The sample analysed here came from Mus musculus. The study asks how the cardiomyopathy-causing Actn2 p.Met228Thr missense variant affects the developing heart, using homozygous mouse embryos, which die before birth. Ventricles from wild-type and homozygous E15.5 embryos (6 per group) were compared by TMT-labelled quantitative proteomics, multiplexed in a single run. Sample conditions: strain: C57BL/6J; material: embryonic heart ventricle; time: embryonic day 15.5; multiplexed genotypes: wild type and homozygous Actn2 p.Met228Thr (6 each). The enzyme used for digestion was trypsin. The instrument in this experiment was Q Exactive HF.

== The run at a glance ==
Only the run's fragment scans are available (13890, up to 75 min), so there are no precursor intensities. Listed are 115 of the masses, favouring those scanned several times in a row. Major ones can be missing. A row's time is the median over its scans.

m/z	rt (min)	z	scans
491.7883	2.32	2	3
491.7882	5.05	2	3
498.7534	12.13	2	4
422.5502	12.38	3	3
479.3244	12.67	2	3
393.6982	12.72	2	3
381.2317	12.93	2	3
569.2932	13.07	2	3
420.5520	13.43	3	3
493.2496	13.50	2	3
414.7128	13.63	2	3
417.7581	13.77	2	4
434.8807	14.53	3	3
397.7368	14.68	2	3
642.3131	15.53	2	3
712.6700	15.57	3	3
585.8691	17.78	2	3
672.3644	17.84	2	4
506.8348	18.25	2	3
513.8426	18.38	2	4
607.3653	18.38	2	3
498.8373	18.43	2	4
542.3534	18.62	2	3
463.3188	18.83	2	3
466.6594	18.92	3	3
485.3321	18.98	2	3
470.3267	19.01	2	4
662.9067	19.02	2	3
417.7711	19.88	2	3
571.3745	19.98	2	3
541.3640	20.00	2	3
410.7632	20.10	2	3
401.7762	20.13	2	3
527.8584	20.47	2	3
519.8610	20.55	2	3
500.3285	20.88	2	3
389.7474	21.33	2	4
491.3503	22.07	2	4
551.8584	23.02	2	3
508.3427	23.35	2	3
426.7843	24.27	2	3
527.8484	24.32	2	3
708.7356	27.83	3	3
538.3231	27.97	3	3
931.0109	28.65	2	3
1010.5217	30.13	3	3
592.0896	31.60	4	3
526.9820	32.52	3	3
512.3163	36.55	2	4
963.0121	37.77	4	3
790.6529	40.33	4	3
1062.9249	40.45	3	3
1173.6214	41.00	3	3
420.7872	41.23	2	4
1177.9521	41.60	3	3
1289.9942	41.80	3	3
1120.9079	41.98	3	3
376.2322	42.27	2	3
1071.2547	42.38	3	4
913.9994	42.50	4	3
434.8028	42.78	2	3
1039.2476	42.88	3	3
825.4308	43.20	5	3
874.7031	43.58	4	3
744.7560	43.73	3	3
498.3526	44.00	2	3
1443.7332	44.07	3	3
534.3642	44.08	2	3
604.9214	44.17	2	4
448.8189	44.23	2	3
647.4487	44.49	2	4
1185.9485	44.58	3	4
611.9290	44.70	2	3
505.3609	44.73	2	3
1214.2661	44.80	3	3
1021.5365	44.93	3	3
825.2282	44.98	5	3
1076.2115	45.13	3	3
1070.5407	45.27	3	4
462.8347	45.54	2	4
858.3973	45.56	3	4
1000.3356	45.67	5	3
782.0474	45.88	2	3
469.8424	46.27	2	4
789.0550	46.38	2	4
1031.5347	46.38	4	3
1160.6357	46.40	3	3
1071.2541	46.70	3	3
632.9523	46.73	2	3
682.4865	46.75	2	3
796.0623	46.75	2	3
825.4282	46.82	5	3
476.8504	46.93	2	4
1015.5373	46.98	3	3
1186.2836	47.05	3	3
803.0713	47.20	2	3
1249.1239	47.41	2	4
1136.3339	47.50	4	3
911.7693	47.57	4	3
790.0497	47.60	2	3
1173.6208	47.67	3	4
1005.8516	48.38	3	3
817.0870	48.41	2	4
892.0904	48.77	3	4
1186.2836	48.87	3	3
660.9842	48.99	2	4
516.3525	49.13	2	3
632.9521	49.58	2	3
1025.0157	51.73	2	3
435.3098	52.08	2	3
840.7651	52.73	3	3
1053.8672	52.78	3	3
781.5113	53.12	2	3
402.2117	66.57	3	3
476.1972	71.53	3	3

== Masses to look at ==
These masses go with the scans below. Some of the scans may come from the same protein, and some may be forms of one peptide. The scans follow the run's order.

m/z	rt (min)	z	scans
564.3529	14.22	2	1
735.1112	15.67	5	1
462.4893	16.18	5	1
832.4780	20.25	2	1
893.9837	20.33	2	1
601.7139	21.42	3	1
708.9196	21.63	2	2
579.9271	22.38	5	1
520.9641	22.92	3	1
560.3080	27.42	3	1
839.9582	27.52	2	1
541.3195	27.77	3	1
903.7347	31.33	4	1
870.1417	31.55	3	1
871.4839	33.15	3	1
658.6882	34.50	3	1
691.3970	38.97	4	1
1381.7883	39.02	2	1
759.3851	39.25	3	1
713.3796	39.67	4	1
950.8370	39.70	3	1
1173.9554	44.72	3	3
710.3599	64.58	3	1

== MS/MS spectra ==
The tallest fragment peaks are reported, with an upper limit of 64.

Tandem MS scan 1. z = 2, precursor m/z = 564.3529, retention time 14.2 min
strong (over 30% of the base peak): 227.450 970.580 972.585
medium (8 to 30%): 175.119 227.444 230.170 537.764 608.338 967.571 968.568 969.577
Best match: unknown

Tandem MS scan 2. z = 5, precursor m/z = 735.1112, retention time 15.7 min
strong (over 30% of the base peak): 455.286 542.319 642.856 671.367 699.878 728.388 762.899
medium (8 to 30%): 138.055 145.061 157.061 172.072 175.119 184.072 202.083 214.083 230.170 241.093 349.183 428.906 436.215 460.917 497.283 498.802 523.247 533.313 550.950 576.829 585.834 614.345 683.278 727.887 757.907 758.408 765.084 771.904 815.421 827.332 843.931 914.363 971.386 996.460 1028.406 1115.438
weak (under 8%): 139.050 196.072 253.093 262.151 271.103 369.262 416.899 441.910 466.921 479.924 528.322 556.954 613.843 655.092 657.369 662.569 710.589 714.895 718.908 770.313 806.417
Best match: not identified

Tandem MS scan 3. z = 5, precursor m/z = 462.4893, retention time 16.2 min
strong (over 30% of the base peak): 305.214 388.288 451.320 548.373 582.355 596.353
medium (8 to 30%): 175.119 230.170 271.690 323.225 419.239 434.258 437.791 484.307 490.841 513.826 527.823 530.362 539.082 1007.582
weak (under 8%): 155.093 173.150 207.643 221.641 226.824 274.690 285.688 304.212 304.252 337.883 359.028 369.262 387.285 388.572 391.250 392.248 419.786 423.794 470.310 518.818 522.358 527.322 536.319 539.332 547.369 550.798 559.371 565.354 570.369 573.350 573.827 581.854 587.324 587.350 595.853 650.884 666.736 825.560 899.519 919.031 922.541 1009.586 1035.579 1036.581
Best match: (tmtpro)-K(tmtpro)TESHHK(tmtpro)PK(tmtpro)
Match confidence: high
Annotation: y2 = 548.37, intact tag = 305.21, b5++ = 596.35, y1 = 451.32, b4++ = 527.82, y3++ = 490.84, b3++ = 484.31, y2-H2O = 530.36, b1++ = 369.26, y4++ = 559.37, y2++ = 274.69, b5-H2O++ = 587.35, b4-H2O++ = 518.82, b2++ = 419.79

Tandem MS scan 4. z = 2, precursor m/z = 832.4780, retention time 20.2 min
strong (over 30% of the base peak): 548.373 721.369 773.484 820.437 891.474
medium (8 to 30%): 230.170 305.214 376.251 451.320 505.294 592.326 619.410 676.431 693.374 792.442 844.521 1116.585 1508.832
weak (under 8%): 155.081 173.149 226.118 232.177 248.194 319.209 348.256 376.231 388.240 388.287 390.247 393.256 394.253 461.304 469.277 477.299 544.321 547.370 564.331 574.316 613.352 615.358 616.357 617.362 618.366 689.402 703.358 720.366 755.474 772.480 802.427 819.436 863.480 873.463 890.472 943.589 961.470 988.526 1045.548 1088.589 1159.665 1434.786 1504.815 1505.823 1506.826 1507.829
Best match: (tmtpro)-AESEVAPGAPK(tmtpro)
Match confidence: high
Annotation: y2 = 548.37, y5 = 773.48, b6 = 891.47, b4 = 721.37, b5 = 820.44, b1 = 376.25, b2 = 505.29, y6 = 844.52, b9 = 1116.59, b3 = 592.33, intact tag = 305.21, y1 = 451.32, y3 = 619.41, a4 = 693.37, a5 = 792.44, y4 = 676.43, b8 = 1045.55, a1 = 348.26, b4-H2O = 703.36, internal-APG = 226.12, a2 = 477.30, a6 = 863.48, b6-H2O = 873.46, a9 = 1088.59, y7 = 943.59, b5-H2O = 802.43, a3 = 564.33, internal-PG = 155.08, y9 = 1159.67, b7 = 988.53, b3-H2O = 574.32

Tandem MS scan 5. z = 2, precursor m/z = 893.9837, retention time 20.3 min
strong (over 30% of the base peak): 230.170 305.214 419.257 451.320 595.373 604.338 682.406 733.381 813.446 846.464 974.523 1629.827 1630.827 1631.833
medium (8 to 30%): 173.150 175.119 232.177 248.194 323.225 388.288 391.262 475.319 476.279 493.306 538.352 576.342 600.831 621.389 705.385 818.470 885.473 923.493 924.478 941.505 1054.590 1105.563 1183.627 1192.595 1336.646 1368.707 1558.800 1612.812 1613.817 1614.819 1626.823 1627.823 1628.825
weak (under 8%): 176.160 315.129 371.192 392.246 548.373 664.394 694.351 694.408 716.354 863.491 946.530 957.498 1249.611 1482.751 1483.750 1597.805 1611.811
Best match: (tmtpro)-NGQEIQMSGSK(tmtpro)
Match confidence: high
Annotation: b4 = 733.38, b6 = 974.52, y4 = 682.41, b5 = 846.46, y1 = 451.32, b1 = 419.26, b3 = 604.34, intact tag = 305.21, y5 = 813.45, y3 = 595.37, y6 = 941.51, b7 = 1105.56, a4 = 705.39, y2 = 538.35, a5 = 818.47, b8 = 1192.60, y7 = 1054.59, y6-NH3 = 924.48, a3 = 576.34, b2 = 476.28, b10 = 1336.65, a1 = 391.26, y8 = 1183.63, p-NH3++ = 885.47, y6-H2O = 923.49, y10 = 1368.71, b6-NH3 = 957.50, b9 = 1249.61, b4-NH3 = 716.35, internal-GQE = 315.13, a6 = 946.53, internal-QEI = 371.19, y4-H2O = 664.39

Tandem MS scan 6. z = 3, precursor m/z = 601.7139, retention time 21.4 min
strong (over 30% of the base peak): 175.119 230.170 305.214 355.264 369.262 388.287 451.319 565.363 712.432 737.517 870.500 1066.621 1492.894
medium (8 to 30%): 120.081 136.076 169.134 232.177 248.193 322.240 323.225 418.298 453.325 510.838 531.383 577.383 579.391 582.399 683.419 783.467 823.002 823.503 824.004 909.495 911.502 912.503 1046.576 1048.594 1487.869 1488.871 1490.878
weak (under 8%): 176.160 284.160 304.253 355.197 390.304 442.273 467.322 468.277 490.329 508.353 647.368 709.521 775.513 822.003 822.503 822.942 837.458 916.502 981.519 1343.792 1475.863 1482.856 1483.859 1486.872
Best match: (tmtpro)-K(tmtpro)PVSAFNK(tmtpro)
Match confidence: high
Annotation: intact tag = 305.21, y1 = 451.32, y7 = 1066.62, b1++ = 369.26, y2 = 565.36, y5 = 870.50, b1 = 737.52, y3 = 712.43, imm F = 120.08, y4 = 783.47, b4++ = 510.84, b3++ = 467.32, internal-PVS = 284.16, internal-PVSA = 355.20, a1 = 709.52

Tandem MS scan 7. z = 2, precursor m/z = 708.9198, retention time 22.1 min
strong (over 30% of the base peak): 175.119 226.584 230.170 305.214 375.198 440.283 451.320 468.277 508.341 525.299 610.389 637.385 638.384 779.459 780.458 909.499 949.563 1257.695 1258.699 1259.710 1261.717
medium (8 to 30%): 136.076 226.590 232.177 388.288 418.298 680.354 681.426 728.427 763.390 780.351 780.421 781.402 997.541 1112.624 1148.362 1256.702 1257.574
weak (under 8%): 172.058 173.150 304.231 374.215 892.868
Best match: (tmtpro)-YGLAAEGK(tmtpro)
Match confidence: high
Annotation: intact tag = 305.21, y2 = 508.34, b1 = 468.28, b5 = 780.46, b3 = 638.38, y1 = 451.32, b2 = 525.30, y5 = 779.46, y3 = 637.39, b6 = 909.50, a1 = 440.28, a3 = 610.39, y7 = 949.56, imm Y = 136.08

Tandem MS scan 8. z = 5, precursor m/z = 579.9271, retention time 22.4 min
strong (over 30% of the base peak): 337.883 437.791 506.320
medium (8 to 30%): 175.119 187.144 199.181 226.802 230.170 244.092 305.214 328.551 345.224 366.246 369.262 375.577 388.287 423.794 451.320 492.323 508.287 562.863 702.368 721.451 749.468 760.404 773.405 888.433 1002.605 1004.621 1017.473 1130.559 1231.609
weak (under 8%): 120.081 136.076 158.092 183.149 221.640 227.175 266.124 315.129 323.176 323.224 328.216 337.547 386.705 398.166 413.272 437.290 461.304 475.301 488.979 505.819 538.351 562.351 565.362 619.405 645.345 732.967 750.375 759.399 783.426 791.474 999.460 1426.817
Best match: (tmtpro)-K(tmtpro)HHLIINEATLEDAGHYAVR
Match confidence: high
Annotation: b2++ = 437.79, b3++ = 506.32, b3+++ = 337.88, y7 = 773.41, y1 = 175.12, y9 = 1017.47, y4 = 508.29, y8 = 888.43, b4+++ = 375.58, intact tag = 305.21, y6 = 702.37, b1++ = 369.26, y10 = 1130.56, y3 = 345.22, internal-NE = 244.09, b4++ = 562.86, internal-LI-CO = 199.18, y11 = 1231.61, y5++ = 323.18, imm Y = 136.08, internal-NEA = 315.13, b5+++ = 413.27, y5 = 645.35, y1-NH3 = 158.09, b7+++ = 488.98, y9-H2O = 999.46, internal-LI = 227.18, internal-AGH = 266.12, b5++ = 619.41, b7++ = 732.97

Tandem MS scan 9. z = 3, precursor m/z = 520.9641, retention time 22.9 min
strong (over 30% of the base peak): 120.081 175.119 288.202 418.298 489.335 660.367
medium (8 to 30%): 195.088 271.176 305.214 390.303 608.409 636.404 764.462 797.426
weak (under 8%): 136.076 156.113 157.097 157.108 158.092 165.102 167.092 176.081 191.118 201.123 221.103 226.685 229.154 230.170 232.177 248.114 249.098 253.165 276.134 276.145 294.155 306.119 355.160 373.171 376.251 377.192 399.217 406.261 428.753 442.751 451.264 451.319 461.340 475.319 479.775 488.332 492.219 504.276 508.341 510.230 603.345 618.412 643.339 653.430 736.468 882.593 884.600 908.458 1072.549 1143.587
Best match: (tmtpro)-IAFQHGVTDLR
Match confidence: high
Annotation: y2 = 288.20, b2 = 489.34, y6 = 660.37, imm F = 120.08, b1 = 418.30, y1 = 175.12, b3 = 636.40, b4 = 764.46, y7 = 797.43, a1 = 390.30, intact tag = 305.21, y2-NH3 = 271.18, internal-HG = 195.09, a3 = 608.41, y1-NH3 = 158.09, b6++ = 479.78, a4 = 736.47, y5 = 603.35, y4 = 504.28, internal-GV = 157.10, internal-HGV = 294.16, y7++ = 399.22, internal-GVTD = 373.17, y10 = 1143.59, internal-HG-CO = 167.09, y8-NH3 = 908.46, y9 = 1072.55, a2 = 461.34, b5-NH3++ = 442.75, y6-NH3 = 643.34, y1-H2O = 157.11, internal-FQ = 276.13, b5++ = 451.26, internal-VT = 201.12

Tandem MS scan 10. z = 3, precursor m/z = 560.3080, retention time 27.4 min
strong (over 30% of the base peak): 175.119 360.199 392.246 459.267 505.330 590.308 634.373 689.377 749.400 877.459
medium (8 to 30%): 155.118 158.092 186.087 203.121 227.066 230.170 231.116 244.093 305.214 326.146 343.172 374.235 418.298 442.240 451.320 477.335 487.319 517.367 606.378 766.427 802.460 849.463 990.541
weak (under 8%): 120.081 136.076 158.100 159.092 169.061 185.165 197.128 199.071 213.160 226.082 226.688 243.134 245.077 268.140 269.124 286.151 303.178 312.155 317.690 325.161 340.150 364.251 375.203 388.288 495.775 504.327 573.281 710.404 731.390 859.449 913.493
Best match: (tmtpro)-SLEDQLVMVGQR
Match confidence: high
Annotation: y5 = 590.31, y6 = 689.38, b5 = 877.46, b3 = 634.37, b2 = 505.33, b4 = 749.40, b1 = 392.25, y4 = 459.27, y1 = 175.12, y3 = 360.20, y7 = 802.46, internal-DQ = 244.09, internal-VM-CO = 203.12, y3-NH3 = 343.17, internal-ED-H2O = 227.07, internal-GQ = 186.09, internal-VM = 231.12, a5 = 849.46, intact tag = 305.21, y4-NH3 = 442.24, a2 = 477.34, b6 = 990.54, b2-H2O = 487.32, y1-NH3 = 158.09, a3 = 606.38, y5-NH3 = 573.28, internal-ED = 245.08, y2-NH3 = 286.15, b5-H2O = 859.45, internal-LV-CO = 185.17, b4-H2O = 731.39, internal-LV = 213.16, a1 = 364.25, y8-NH3 = 913.49, y2 = 303.18, internal-LE = 243.13

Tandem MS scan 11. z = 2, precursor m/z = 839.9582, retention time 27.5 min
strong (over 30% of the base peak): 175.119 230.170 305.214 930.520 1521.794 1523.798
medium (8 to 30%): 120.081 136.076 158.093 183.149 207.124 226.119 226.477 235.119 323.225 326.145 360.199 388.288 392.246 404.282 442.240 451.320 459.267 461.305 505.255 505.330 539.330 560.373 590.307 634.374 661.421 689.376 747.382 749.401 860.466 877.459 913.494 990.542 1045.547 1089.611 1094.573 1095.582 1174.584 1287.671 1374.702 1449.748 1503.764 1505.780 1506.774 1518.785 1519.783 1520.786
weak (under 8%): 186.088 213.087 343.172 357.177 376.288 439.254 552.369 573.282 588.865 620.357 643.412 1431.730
Same neutral mass as scan 10, at another charge and at about the same time. The peaks in common include scan 10's b4, b5, b6, y1, y3, y4, y5 and y6.
Best match: (tmtpro)-SLEDQLVMVGQR
Match confidence: high
Annotation: y8 = 930.52, y1 = 175.12, intact tag = 305.21, b4 = 749.40, b5 = 877.46, b6 = 990.54, b7 = 1089.61, y9 = 1045.55, y8-NH3 = 913.49, b1 = 392.25, y5 = 590.31, y11 = 1287.67, y1-NH3 = 158.09, b2 = 505.33, b3 = 634.37, y6 = 689.38, y4-NH3 = 442.24, y4 = 459.27, y3 = 360.20, y10 = 1174.58, y5-NH3 = 573.28, y3-NH3 = 343.17, internal-DQL = 357.18

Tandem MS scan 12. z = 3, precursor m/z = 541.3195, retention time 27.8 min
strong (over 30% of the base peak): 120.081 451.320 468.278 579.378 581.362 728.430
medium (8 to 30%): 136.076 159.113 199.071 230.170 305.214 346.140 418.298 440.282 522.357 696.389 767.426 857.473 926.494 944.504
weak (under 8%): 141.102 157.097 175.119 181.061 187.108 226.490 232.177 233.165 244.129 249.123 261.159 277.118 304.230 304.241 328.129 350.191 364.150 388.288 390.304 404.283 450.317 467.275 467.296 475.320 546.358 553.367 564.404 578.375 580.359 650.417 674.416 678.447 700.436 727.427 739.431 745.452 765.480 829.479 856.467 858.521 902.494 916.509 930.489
Best match: (tmtpro)-YIFESVGAK(tmtpro)
Match confidence: high
Annotation: b2 = 581.36, y3 = 579.38, imm F = 120.08, b1 = 468.28, y1 = 451.32, b3 = 728.43, b5-H2O = 926.49, b4 = 857.47, y2 = 522.36, imm Y = 136.08, intact tag = 305.21, b5 = 944.50, a1 = 440.28, internal-SV-CO = 159.11, internal-FES-H2O = 346.14, a2 = 553.37, internal-FE = 277.12, a3 = 700.44, y4 = 678.45, a4 = 829.48, a5 = 916.51, internal-SV = 187.11, internal-VG = 157.10, internal-FE-CO = 249.12, internal-IF-CO = 233.17, internal-SVG = 244.13, y5 = 765.48, internal-FES = 364.15, internal-IF = 261.16

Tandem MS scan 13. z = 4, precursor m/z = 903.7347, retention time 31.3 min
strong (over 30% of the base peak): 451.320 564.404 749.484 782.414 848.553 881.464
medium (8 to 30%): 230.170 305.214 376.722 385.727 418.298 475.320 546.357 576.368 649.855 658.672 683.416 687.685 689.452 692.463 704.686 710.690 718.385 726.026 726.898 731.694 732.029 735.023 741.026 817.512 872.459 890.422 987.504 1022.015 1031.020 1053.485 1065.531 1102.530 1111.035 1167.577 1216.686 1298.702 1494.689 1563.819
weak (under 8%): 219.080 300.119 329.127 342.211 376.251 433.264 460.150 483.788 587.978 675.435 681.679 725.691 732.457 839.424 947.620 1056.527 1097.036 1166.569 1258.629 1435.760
Best match: (tmtpro)-IQHSITAQDHQPTPDSC(cam)IISMVVGQLK(tmtpro)
Match confidence: high
Annotation: y1 = 451.32, y4 = 749.48, y2 = 564.40, b11++ = 782.41, b13++ = 881.46, y5 = 848.55, b17++ = 1111.04, b13-H2O++ = 872.46, b4++ = 385.73, y3 = 692.46, b2 = 546.36, b1 = 418.30, b18++ = 1167.58, b10++ = 718.39, intact tag = 305.21, b15++ = 987.50, b11 = 1563.82, b15+++ = 658.67, b16+++ = 687.69, b17+++ = 741.03, b17-NH3++ = 1102.53, b4-H2O++ = 376.72, b9 = 1298.70, b16-H2O++ = 1022.02, b9++ = 649.86, b16++ = 1031.02, b3 = 683.42, y6 = 947.62, y3-NH3 = 675.44, internal-PDSC(cam) = 460.15, y4-NH3 = 732.46, b20-H2O++ = 1258.63, internal-SM = 219.08, internal-PDS = 300.12, b10 = 1435.76, b6-H2O++ = 483.79, b5-H2O++ = 433.26, b13+++ = 587.98, b3++ = 342.21

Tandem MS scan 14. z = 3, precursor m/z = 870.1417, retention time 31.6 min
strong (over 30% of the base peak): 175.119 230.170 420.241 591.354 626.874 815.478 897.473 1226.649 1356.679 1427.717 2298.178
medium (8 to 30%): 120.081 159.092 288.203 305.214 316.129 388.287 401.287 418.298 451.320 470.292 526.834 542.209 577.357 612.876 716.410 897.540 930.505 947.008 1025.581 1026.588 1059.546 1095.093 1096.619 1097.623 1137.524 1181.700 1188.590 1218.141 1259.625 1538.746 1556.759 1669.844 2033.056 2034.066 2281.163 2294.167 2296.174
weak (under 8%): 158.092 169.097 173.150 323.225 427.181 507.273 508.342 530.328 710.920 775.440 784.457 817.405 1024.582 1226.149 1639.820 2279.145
Best match: (tmtpro)-DSK(tmtpro)LEAPAEEDVWEILR
Match confidence: high
Annotation: y6 = 815.48, y11 = 1356.68, y12 = 1427.72, b5++ = 591.35, y1 = 175.12, b11++ = 897.47, b1 = 420.24, b6++ = 626.87, y3 = 401.29, y13 = 1556.76, intact tag = 305.21, y8 = 1059.55, imm W = 159.09, y7 = 930.51, y14 = 1669.84, internal-PAEED = 542.21, b4++ = 526.83, y5 = 716.41, y16++ = 1095.09, y9 = 1188.59, b12++ = 947.01, y10 = 1259.63, b3++ = 470.29, internal-WE = 316.13, b5 = 1181.70, y2 = 288.20, y13-H2O = 1538.75, internal-AP = 169.10, internal-PAEE = 427.18, b8++ = 710.92, y4 = 530.33, b9++ = 775.44, y1-NH3 = 158.09, b2 = 507.27

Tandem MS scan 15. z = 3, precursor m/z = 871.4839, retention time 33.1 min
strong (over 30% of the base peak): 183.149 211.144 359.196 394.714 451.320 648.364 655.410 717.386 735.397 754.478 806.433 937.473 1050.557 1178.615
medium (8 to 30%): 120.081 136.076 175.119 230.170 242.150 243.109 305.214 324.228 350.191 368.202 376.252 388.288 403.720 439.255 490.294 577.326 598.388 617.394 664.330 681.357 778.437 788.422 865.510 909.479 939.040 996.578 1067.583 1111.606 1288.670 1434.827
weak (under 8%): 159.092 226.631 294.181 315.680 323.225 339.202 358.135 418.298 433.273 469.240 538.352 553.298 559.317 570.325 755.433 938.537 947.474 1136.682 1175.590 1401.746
Best match: (tmtpro)-AGGSASAMLQPLLDNQVGFK(tmtpro)
Match confidence: high
Annotation: y3 = 655.41, b7 = 806.43, b8 = 937.47, y1 = 451.32, b10 = 1178.62, b6 = 735.40, y4 = 754.48, b9 = 1050.56, b6-H2O = 717.39, internal-PL = 211.14, internal-PL-CO = 183.15, b5 = 648.36, y2 = 598.39, b4 = 577.33, imm F = 120.08, b7-H2O = 788.42, intact tag = 305.21, internal-PLLD = 439.26, b1 = 376.25, y10 = 1434.83, internal-PLLDNQ = 681.36, y7 = 1111.61, b3 = 490.29, internal-NQ = 243.11, internal-LQ = 242.15, a7 = 778.44, y5-NH3 = 865.51, y6 = 996.58, a8 = 909.48, internal-PLL = 324.23, b4-H2O = 559.32, internal-LQP = 339.20, b2 = 433.27, internal-DNQ = 358.14, internal-PLLDN = 553.30

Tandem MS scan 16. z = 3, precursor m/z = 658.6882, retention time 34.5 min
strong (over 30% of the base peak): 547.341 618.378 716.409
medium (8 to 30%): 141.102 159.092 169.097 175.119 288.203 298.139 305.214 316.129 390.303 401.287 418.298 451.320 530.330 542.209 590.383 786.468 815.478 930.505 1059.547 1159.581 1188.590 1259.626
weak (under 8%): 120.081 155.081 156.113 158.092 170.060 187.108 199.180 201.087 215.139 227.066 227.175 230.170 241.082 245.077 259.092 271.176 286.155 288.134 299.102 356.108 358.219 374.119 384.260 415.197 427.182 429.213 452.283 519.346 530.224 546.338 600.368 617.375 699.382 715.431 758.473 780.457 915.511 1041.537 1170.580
Relative to scan 14, this peptide measures about 634.36 Da lighter. The peaks in common include that scan's y3, y4, y5, y6, y7, y8, y9 and y10. Moved by the same mass: that scan's b5 to 547.34 (b2 here).
Best match: (tmtpro)-LEAPAEEDVWEILR
Match confidence: high
Annotation: b3 = 618.38, b2 = 547.34, y5 = 716.41, y1 = 175.12, y6 = 815.48, b1 = 418.30, y7 = 930.51, y4 = 530.33, imm W = 159.09, b5 = 786.47, internal-AP = 169.10, y3 = 401.29, internal-WE = 316.13, internal-EAP = 298.14, y8 = 1059.55, internal-AP-CO = 141.10, a3 = 590.38, y9 = 1188.59, y2 = 288.20, y10 = 1259.63, internal-PAEED = 542.21, b8 = 1159.58, intact tag = 305.21, a1 = 390.30, y2-NH3 = 271.18, internal-EE-H2O = 241.08, a2 = 519.35, b6 = 915.51, internal-EED-H2O = 356.11, a5 = 758.47, y1-NH3 = 158.09, internal-PAEE = 427.18, internal-EA = 201.09, y8-H2O = 1041.54, internal-EE = 259.09, internal-ED = 245.08, b4 = 715.43, internal-WEI = 429.21, y9-H2O = 1170.58, internal-EDVW = 530.22, internal-VW = 286.16, y5-NH3 = 699.38, y3-NH3 = 384.26, internal-VWE = 415.20, internal-IL-CO = 199.18, internal-ED-H2O = 227.07, internal-EED = 374.12, internal-WE-CO = 288.13, internal-IL = 227.18, b3-H2O = 600.37

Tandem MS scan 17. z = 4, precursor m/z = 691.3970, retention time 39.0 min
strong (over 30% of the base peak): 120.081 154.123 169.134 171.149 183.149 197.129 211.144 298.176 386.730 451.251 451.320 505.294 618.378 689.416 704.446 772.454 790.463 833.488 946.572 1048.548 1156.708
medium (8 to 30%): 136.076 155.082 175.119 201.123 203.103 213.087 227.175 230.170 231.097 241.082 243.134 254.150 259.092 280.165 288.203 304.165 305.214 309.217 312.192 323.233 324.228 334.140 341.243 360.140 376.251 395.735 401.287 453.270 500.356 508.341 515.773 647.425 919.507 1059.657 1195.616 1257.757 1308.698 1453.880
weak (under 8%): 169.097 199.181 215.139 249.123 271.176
Best match: (tmtpro)-AELATEEFLPVTPILEGFVILR as its M+1 isotope
Match confidence: high
Annotation: imm F = 120.08, y6 = 704.45, b3 = 618.38, b4 = 689.42, b2 = 505.29, y10 = 1156.71, y8 = 946.57, y7 = 833.49, internal-PV-CO = 169.13, b7 = 1048.55, internal-LP-CO = 183.15, internal-PV = 197.13, internal-PVT = 298.18, b5-H2O = 772.45, internal-LP = 211.14, b5 = 790.46, y1 = 175.12, b6 = 919.51, internal-EE = 259.09, internal-PVT-H2O = 280.17, internal-TE = 231.10, y4 = 500.36, b1 = 376.25, b8 = 1195.62, y3 = 401.29, y5 = 647.43, y11 = 1257.76, y2 = 288.20, internal-VT = 201.12, internal-TE-H2O = 213.09, internal-TEE = 360.14, intact tag = 305.21, internal-EL = 243.13, y13 = 1453.88, internal-GFV = 304.17, y9 = 1059.66, b9 = 1308.70, internal-TPI = 312.19, internal-PILE = 453.27, internal-PIL = 324.23, internal-EE-H2O = 241.08, internal-IL = 227.18, internal-EGF = 334.14, internal-TE-CO = 203.10, y2-NH3 = 271.18, internal-IL-CO = 199.18, internal-EL-CO = 215.14

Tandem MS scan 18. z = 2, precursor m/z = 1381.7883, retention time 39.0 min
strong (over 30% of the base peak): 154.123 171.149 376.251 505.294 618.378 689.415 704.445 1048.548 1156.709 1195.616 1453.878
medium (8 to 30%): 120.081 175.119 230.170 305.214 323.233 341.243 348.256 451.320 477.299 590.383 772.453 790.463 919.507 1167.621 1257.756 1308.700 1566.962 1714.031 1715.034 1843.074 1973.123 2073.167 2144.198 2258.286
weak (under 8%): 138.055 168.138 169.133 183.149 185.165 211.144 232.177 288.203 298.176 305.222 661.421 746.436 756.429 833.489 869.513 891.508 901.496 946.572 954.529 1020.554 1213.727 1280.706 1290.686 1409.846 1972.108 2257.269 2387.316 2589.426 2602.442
Best match: (tmtpro)-AELATEEFLPVTPILEGFVILR as its M+1 isotope
Match confidence: high
Annotation: y13 = 1453.88, b2 = 505.29, b3 = 618.38, b7 = 1048.55, b4 = 689.42, b8 = 1195.62, b1 = 376.25, y6 = 704.45, y10 = 1156.71, b6 = 919.51, b5 = 790.46, y14 = 1566.96, y1 = 175.12, b9 = 1308.70, y15 13C = 1715.03, y15 = 1714.03, a1 = 348.26, intact tag = 305.21, a8 = 1167.62, a3 = 590.38, y20 13C = 2258.29, y16 = 1843.07, a2 = 477.30, y17 13C = 1973.12, y18 = 2073.17, y19 = 2144.20, y11 = 1257.76, b5-H2O = 772.45, imm F = 120.08, a7 = 1020.55, y7 = 833.49, b6-H2O = 901.50, internal-PVT = 298.18, y8 = 946.57, a4 = 661.42, internal-LP-CO = 183.15, y17 = 1972.11, internal-LP = 211.14, a6 = 891.51, y2 = 288.20, a9 = 1280.71, y20 = 2257.27, b9-H2O = 1290.69

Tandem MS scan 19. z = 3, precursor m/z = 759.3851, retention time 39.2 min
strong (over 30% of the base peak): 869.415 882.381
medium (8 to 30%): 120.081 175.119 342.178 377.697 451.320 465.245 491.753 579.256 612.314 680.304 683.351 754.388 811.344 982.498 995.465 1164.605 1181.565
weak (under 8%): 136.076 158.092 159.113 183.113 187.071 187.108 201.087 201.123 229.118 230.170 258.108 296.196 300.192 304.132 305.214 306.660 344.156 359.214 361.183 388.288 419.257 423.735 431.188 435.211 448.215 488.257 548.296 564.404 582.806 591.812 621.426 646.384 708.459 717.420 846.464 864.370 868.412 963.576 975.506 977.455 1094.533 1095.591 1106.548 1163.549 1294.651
Best match: (tmtpro)-C(cam)FAADIISVLAMTMSGER
Match confidence: high
Annotation: b5 = 869.42, y8 = 882.38, b6 = 982.50, y9 = 995.47, y7 = 811.34, b2 = 612.31, imm F = 120.08, y11 = 1181.57, b3 = 683.35, y1 = 175.12, b8-H2O = 1164.61, y6 = 680.30, b1 = 465.25, b4 = 754.39, y5 = 579.26, y4 = 448.22, internal-IS = 201.12, y10 = 1094.53, y3 = 361.18, y12 = 1294.65, y4-NH3 = 431.19, internal-AAD = 258.11, y1-NH3 = 158.09, intact tag = 305.21, internal-AD = 187.07, y8-H2O = 864.37, internal-DI = 229.12, internal-SV = 187.11, b7 = 1095.59, internal-SV-CO = 159.11, internal-IS-H2O = 183.11, internal-ISV = 300.19, internal-AMT = 304.13, y3-NH3 = 344.16, y9-H2O = 977.46, y11-H2O = 1163.55

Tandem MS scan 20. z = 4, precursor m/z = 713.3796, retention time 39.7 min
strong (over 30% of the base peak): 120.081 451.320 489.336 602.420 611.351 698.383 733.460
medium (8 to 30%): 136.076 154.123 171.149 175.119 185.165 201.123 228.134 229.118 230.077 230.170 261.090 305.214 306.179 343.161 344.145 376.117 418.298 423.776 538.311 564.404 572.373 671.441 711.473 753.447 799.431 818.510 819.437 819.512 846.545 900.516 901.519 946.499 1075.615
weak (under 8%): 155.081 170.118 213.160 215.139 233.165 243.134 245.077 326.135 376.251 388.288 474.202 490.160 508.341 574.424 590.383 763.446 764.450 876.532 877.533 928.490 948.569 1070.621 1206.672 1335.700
Best match: (tmtpro)-LALMLNDMELVEDIFTSC(cam)K(tmtpro)
Match confidence: high
Annotation: b3 = 602.42, b4 = 733.46, imm F = 120.08, y1 = 451.32, b2 = 489.34, y3 = 698.38, y2 = 611.35, y4 = 799.43, b1 = 418.30, b5 = 846.55, intact tag = 305.21, b7 = 1075.62, y5 = 946.50, internal-LND = 343.16, internal-VED = 344.15, internal-ME = 261.09, internal-LN = 228.13, internal-VE = 229.12, y2++ = 306.18, internal-LV-CO = 185.17, internal-DME = 376.12, internal-ND = 230.08, internal-VE-CO = 201.12, internal-EL-CO = 215.14, internal-EL = 243.13, internal-NDME = 490.16, a3 = 574.42, internal-ED = 245.08, internal-VED-H2O = 326.14, internal-LV = 213.16, internal-MLND = 474.20, y5-H2O = 928.49, b9 = 1335.70
Probably co-isolated: (tmtpro)-GPLVFLEQALIQYALR [z=3] - y1 = 175.12, b3 = 572.37, b4 = 671.44, y6 = 763.45, b5 = 818.51, y7 = 876.53

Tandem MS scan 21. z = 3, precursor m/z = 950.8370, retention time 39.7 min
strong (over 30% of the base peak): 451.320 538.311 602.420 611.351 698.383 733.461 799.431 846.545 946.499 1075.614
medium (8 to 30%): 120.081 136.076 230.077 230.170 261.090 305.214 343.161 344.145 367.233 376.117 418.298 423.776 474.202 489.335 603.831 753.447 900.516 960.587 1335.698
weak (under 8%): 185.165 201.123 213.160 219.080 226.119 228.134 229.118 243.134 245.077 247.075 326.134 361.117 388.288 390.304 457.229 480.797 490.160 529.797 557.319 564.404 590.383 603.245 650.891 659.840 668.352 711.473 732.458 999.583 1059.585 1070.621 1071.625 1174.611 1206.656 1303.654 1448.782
The same neutral mass as scan 20, at another charge and at about the same time. Recurring here: scan 20's b5, b7, b9, y1, y2, y3, y4 and y5.
Best match: (tmtpro)-LALMLNDMELVEDIFTSC(cam)K(tmtpro)
Match confidence: high
Annotation: b4 = 733.46, b3 = 602.42, b7 = 1075.61, y1 = 451.32, y3 = 698.38, y4 = 799.43, b5 = 846.55, y5 = 946.50, y2 = 611.35, b2 = 489.34, b9 = 1335.70, internal-LND = 343.16, imm F = 120.08, b1 = 418.30, b6 = 960.59, internal-ME = 261.09, intact tag = 305.21, internal-MLND = 474.20, internal-ND = 230.08, internal-VED = 344.15, internal-DME = 376.12, internal-VED-H2O = 326.13, internal-LV-CO = 185.17, b8 = 1206.66, internal-NDME = 490.16, y6 = 1059.59, internal-VE = 229.12, internal-LN = 228.13, b10 = 1448.78, y8 = 1303.65, internal-LV = 213.16, y7 = 1174.61, internal-DM = 247.08, internal-ED = 245.08, internal-VE-CO = 201.12, internal-DM-CO = 219.08, internal-NDM = 361.12, a1 = 390.30, internal-LVED = 457.23, internal-EL = 243.13
Probably co-isolated: (tmtpro)-ALTYFVALPGVGVSMLNVFLK(tmtpro) [z=3] - y2 = 564.40, b3 = 590.38, y3 = 711.47, b4 = 753.45, b5 = 900.52, b6 = 999.58, b7 = 1070.62

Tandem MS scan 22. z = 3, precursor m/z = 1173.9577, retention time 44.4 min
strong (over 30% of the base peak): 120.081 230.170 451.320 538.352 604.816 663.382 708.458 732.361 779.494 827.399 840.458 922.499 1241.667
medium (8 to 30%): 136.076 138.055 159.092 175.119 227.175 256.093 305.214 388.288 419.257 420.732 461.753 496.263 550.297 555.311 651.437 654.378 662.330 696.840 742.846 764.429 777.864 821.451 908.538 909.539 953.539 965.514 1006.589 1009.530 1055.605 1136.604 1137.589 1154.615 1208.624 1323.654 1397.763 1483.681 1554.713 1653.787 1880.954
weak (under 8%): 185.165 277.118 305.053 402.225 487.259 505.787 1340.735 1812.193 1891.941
Best match: unassigned

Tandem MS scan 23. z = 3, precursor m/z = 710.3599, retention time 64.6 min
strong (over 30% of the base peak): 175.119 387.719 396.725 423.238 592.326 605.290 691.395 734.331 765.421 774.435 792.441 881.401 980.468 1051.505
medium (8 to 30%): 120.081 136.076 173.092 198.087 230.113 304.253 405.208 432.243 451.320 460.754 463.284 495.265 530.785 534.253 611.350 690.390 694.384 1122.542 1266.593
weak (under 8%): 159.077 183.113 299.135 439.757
Best match: (tmtpro)-SAEVTAGSAAVFEAETER
Match confidence: high
Annotation: b3 = 592.33, y7 = 881.40, b4 = 691.40, y9 = 1051.51, y1 = 175.12, y5 = 605.29, b5-H2O = 774.44, y8 = 980.47, y6 = 734.33, b5 = 792.44, imm F = 120.08, internal-TA = 173.09, y4 = 534.25, y3 = 405.21, y10 = 1122.54, b2 = 463.28, internal-TAG = 230.11, y12 = 1266.59, internal-SA = 159.08

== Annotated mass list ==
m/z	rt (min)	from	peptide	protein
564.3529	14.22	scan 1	not assigned	-
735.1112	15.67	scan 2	not assigned	-
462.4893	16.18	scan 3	(tmtpro)-K(tmtpro)TESHHK(tmtpro)PK(tmtpro)	Hist1h2af
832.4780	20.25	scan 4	(tmtpro)-AESEVAPGAPK(tmtpro)	a variant or close relative of Mybpc3
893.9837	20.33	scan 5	(tmtpro)-NGQEIQMSGSK(tmtpro)	Mybpc3
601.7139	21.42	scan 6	(tmtpro)-K(tmtpro)PVSAFNK(tmtpro)	Mybpc3
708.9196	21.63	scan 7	(tmtpro)-YGLAAEGK(tmtpro)	Mybpc3
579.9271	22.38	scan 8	(tmtpro)-K(tmtpro)HHLIINEATLEDAGHYAVR	Mybpc3
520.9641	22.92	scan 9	(tmtpro)-IAFQHGVTDLR	a variant or close relative of Mybpc3
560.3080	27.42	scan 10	(tmtpro)-SLEDQLVMVGQR	Mybpc3
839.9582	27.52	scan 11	(tmtpro)-SLEDQLVMVGQR	Mybpc3
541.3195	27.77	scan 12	(tmtpro)-YIFESVGAK(tmtpro)	Mybpc3
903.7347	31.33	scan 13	(tmtpro)-IQHSITAQDHQPTPDSC(cam)IISMVVGQLK(tmtpro)	Nutf2
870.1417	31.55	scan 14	(tmtpro)-DSK(tmtpro)LEAPAEEDVWEILR	Mybpc3
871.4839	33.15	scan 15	(tmtpro)-AGGSASAMLQPLLDNQVGFK(tmtpro)	Psmb1
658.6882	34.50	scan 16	(tmtpro)-LEAPAEEDVWEILR	Mybpc3
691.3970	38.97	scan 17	(tmtpro)-AELATEEFLPVTPILEGFVILR as its M+1 isotope	Psmd2
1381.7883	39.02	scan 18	(tmtpro)-AELATEEFLPVTPILEGFVILR as its M+1 isotope	Psmd2
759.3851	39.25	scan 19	(tmtpro)-C(cam)FAADIISVLAMTMSGER	Psmd2
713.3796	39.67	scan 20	(tmtpro)-LALMLNDMELVEDIFTSC(cam)K(tmtpro)	Psmd2
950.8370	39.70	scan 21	(tmtpro)-LALMLNDMELVEDIFTSC(cam)K(tmtpro)	Psmd2
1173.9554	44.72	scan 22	not assigned	-
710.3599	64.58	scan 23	(tmtpro)-SAEVTAGSAAVFEAETER	Mybpc3

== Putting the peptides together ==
- Scans 4, 5, 6, 7, 8, 9, 10, 11, 12, 14, 16 and 23: 11 peptides of Myosin-binding protein C, cardiac-type (Mybpc3, O70468) or of its close relatives.
- Scans 17, 18, 19, 20 and 21: 3 peptides of 26S proteasome non-ATPase regulatory subunit 2 (Psmd2, Q8VDM4). These scans cover residues 120-137, 268-286 and 880-901 of its 908 residues.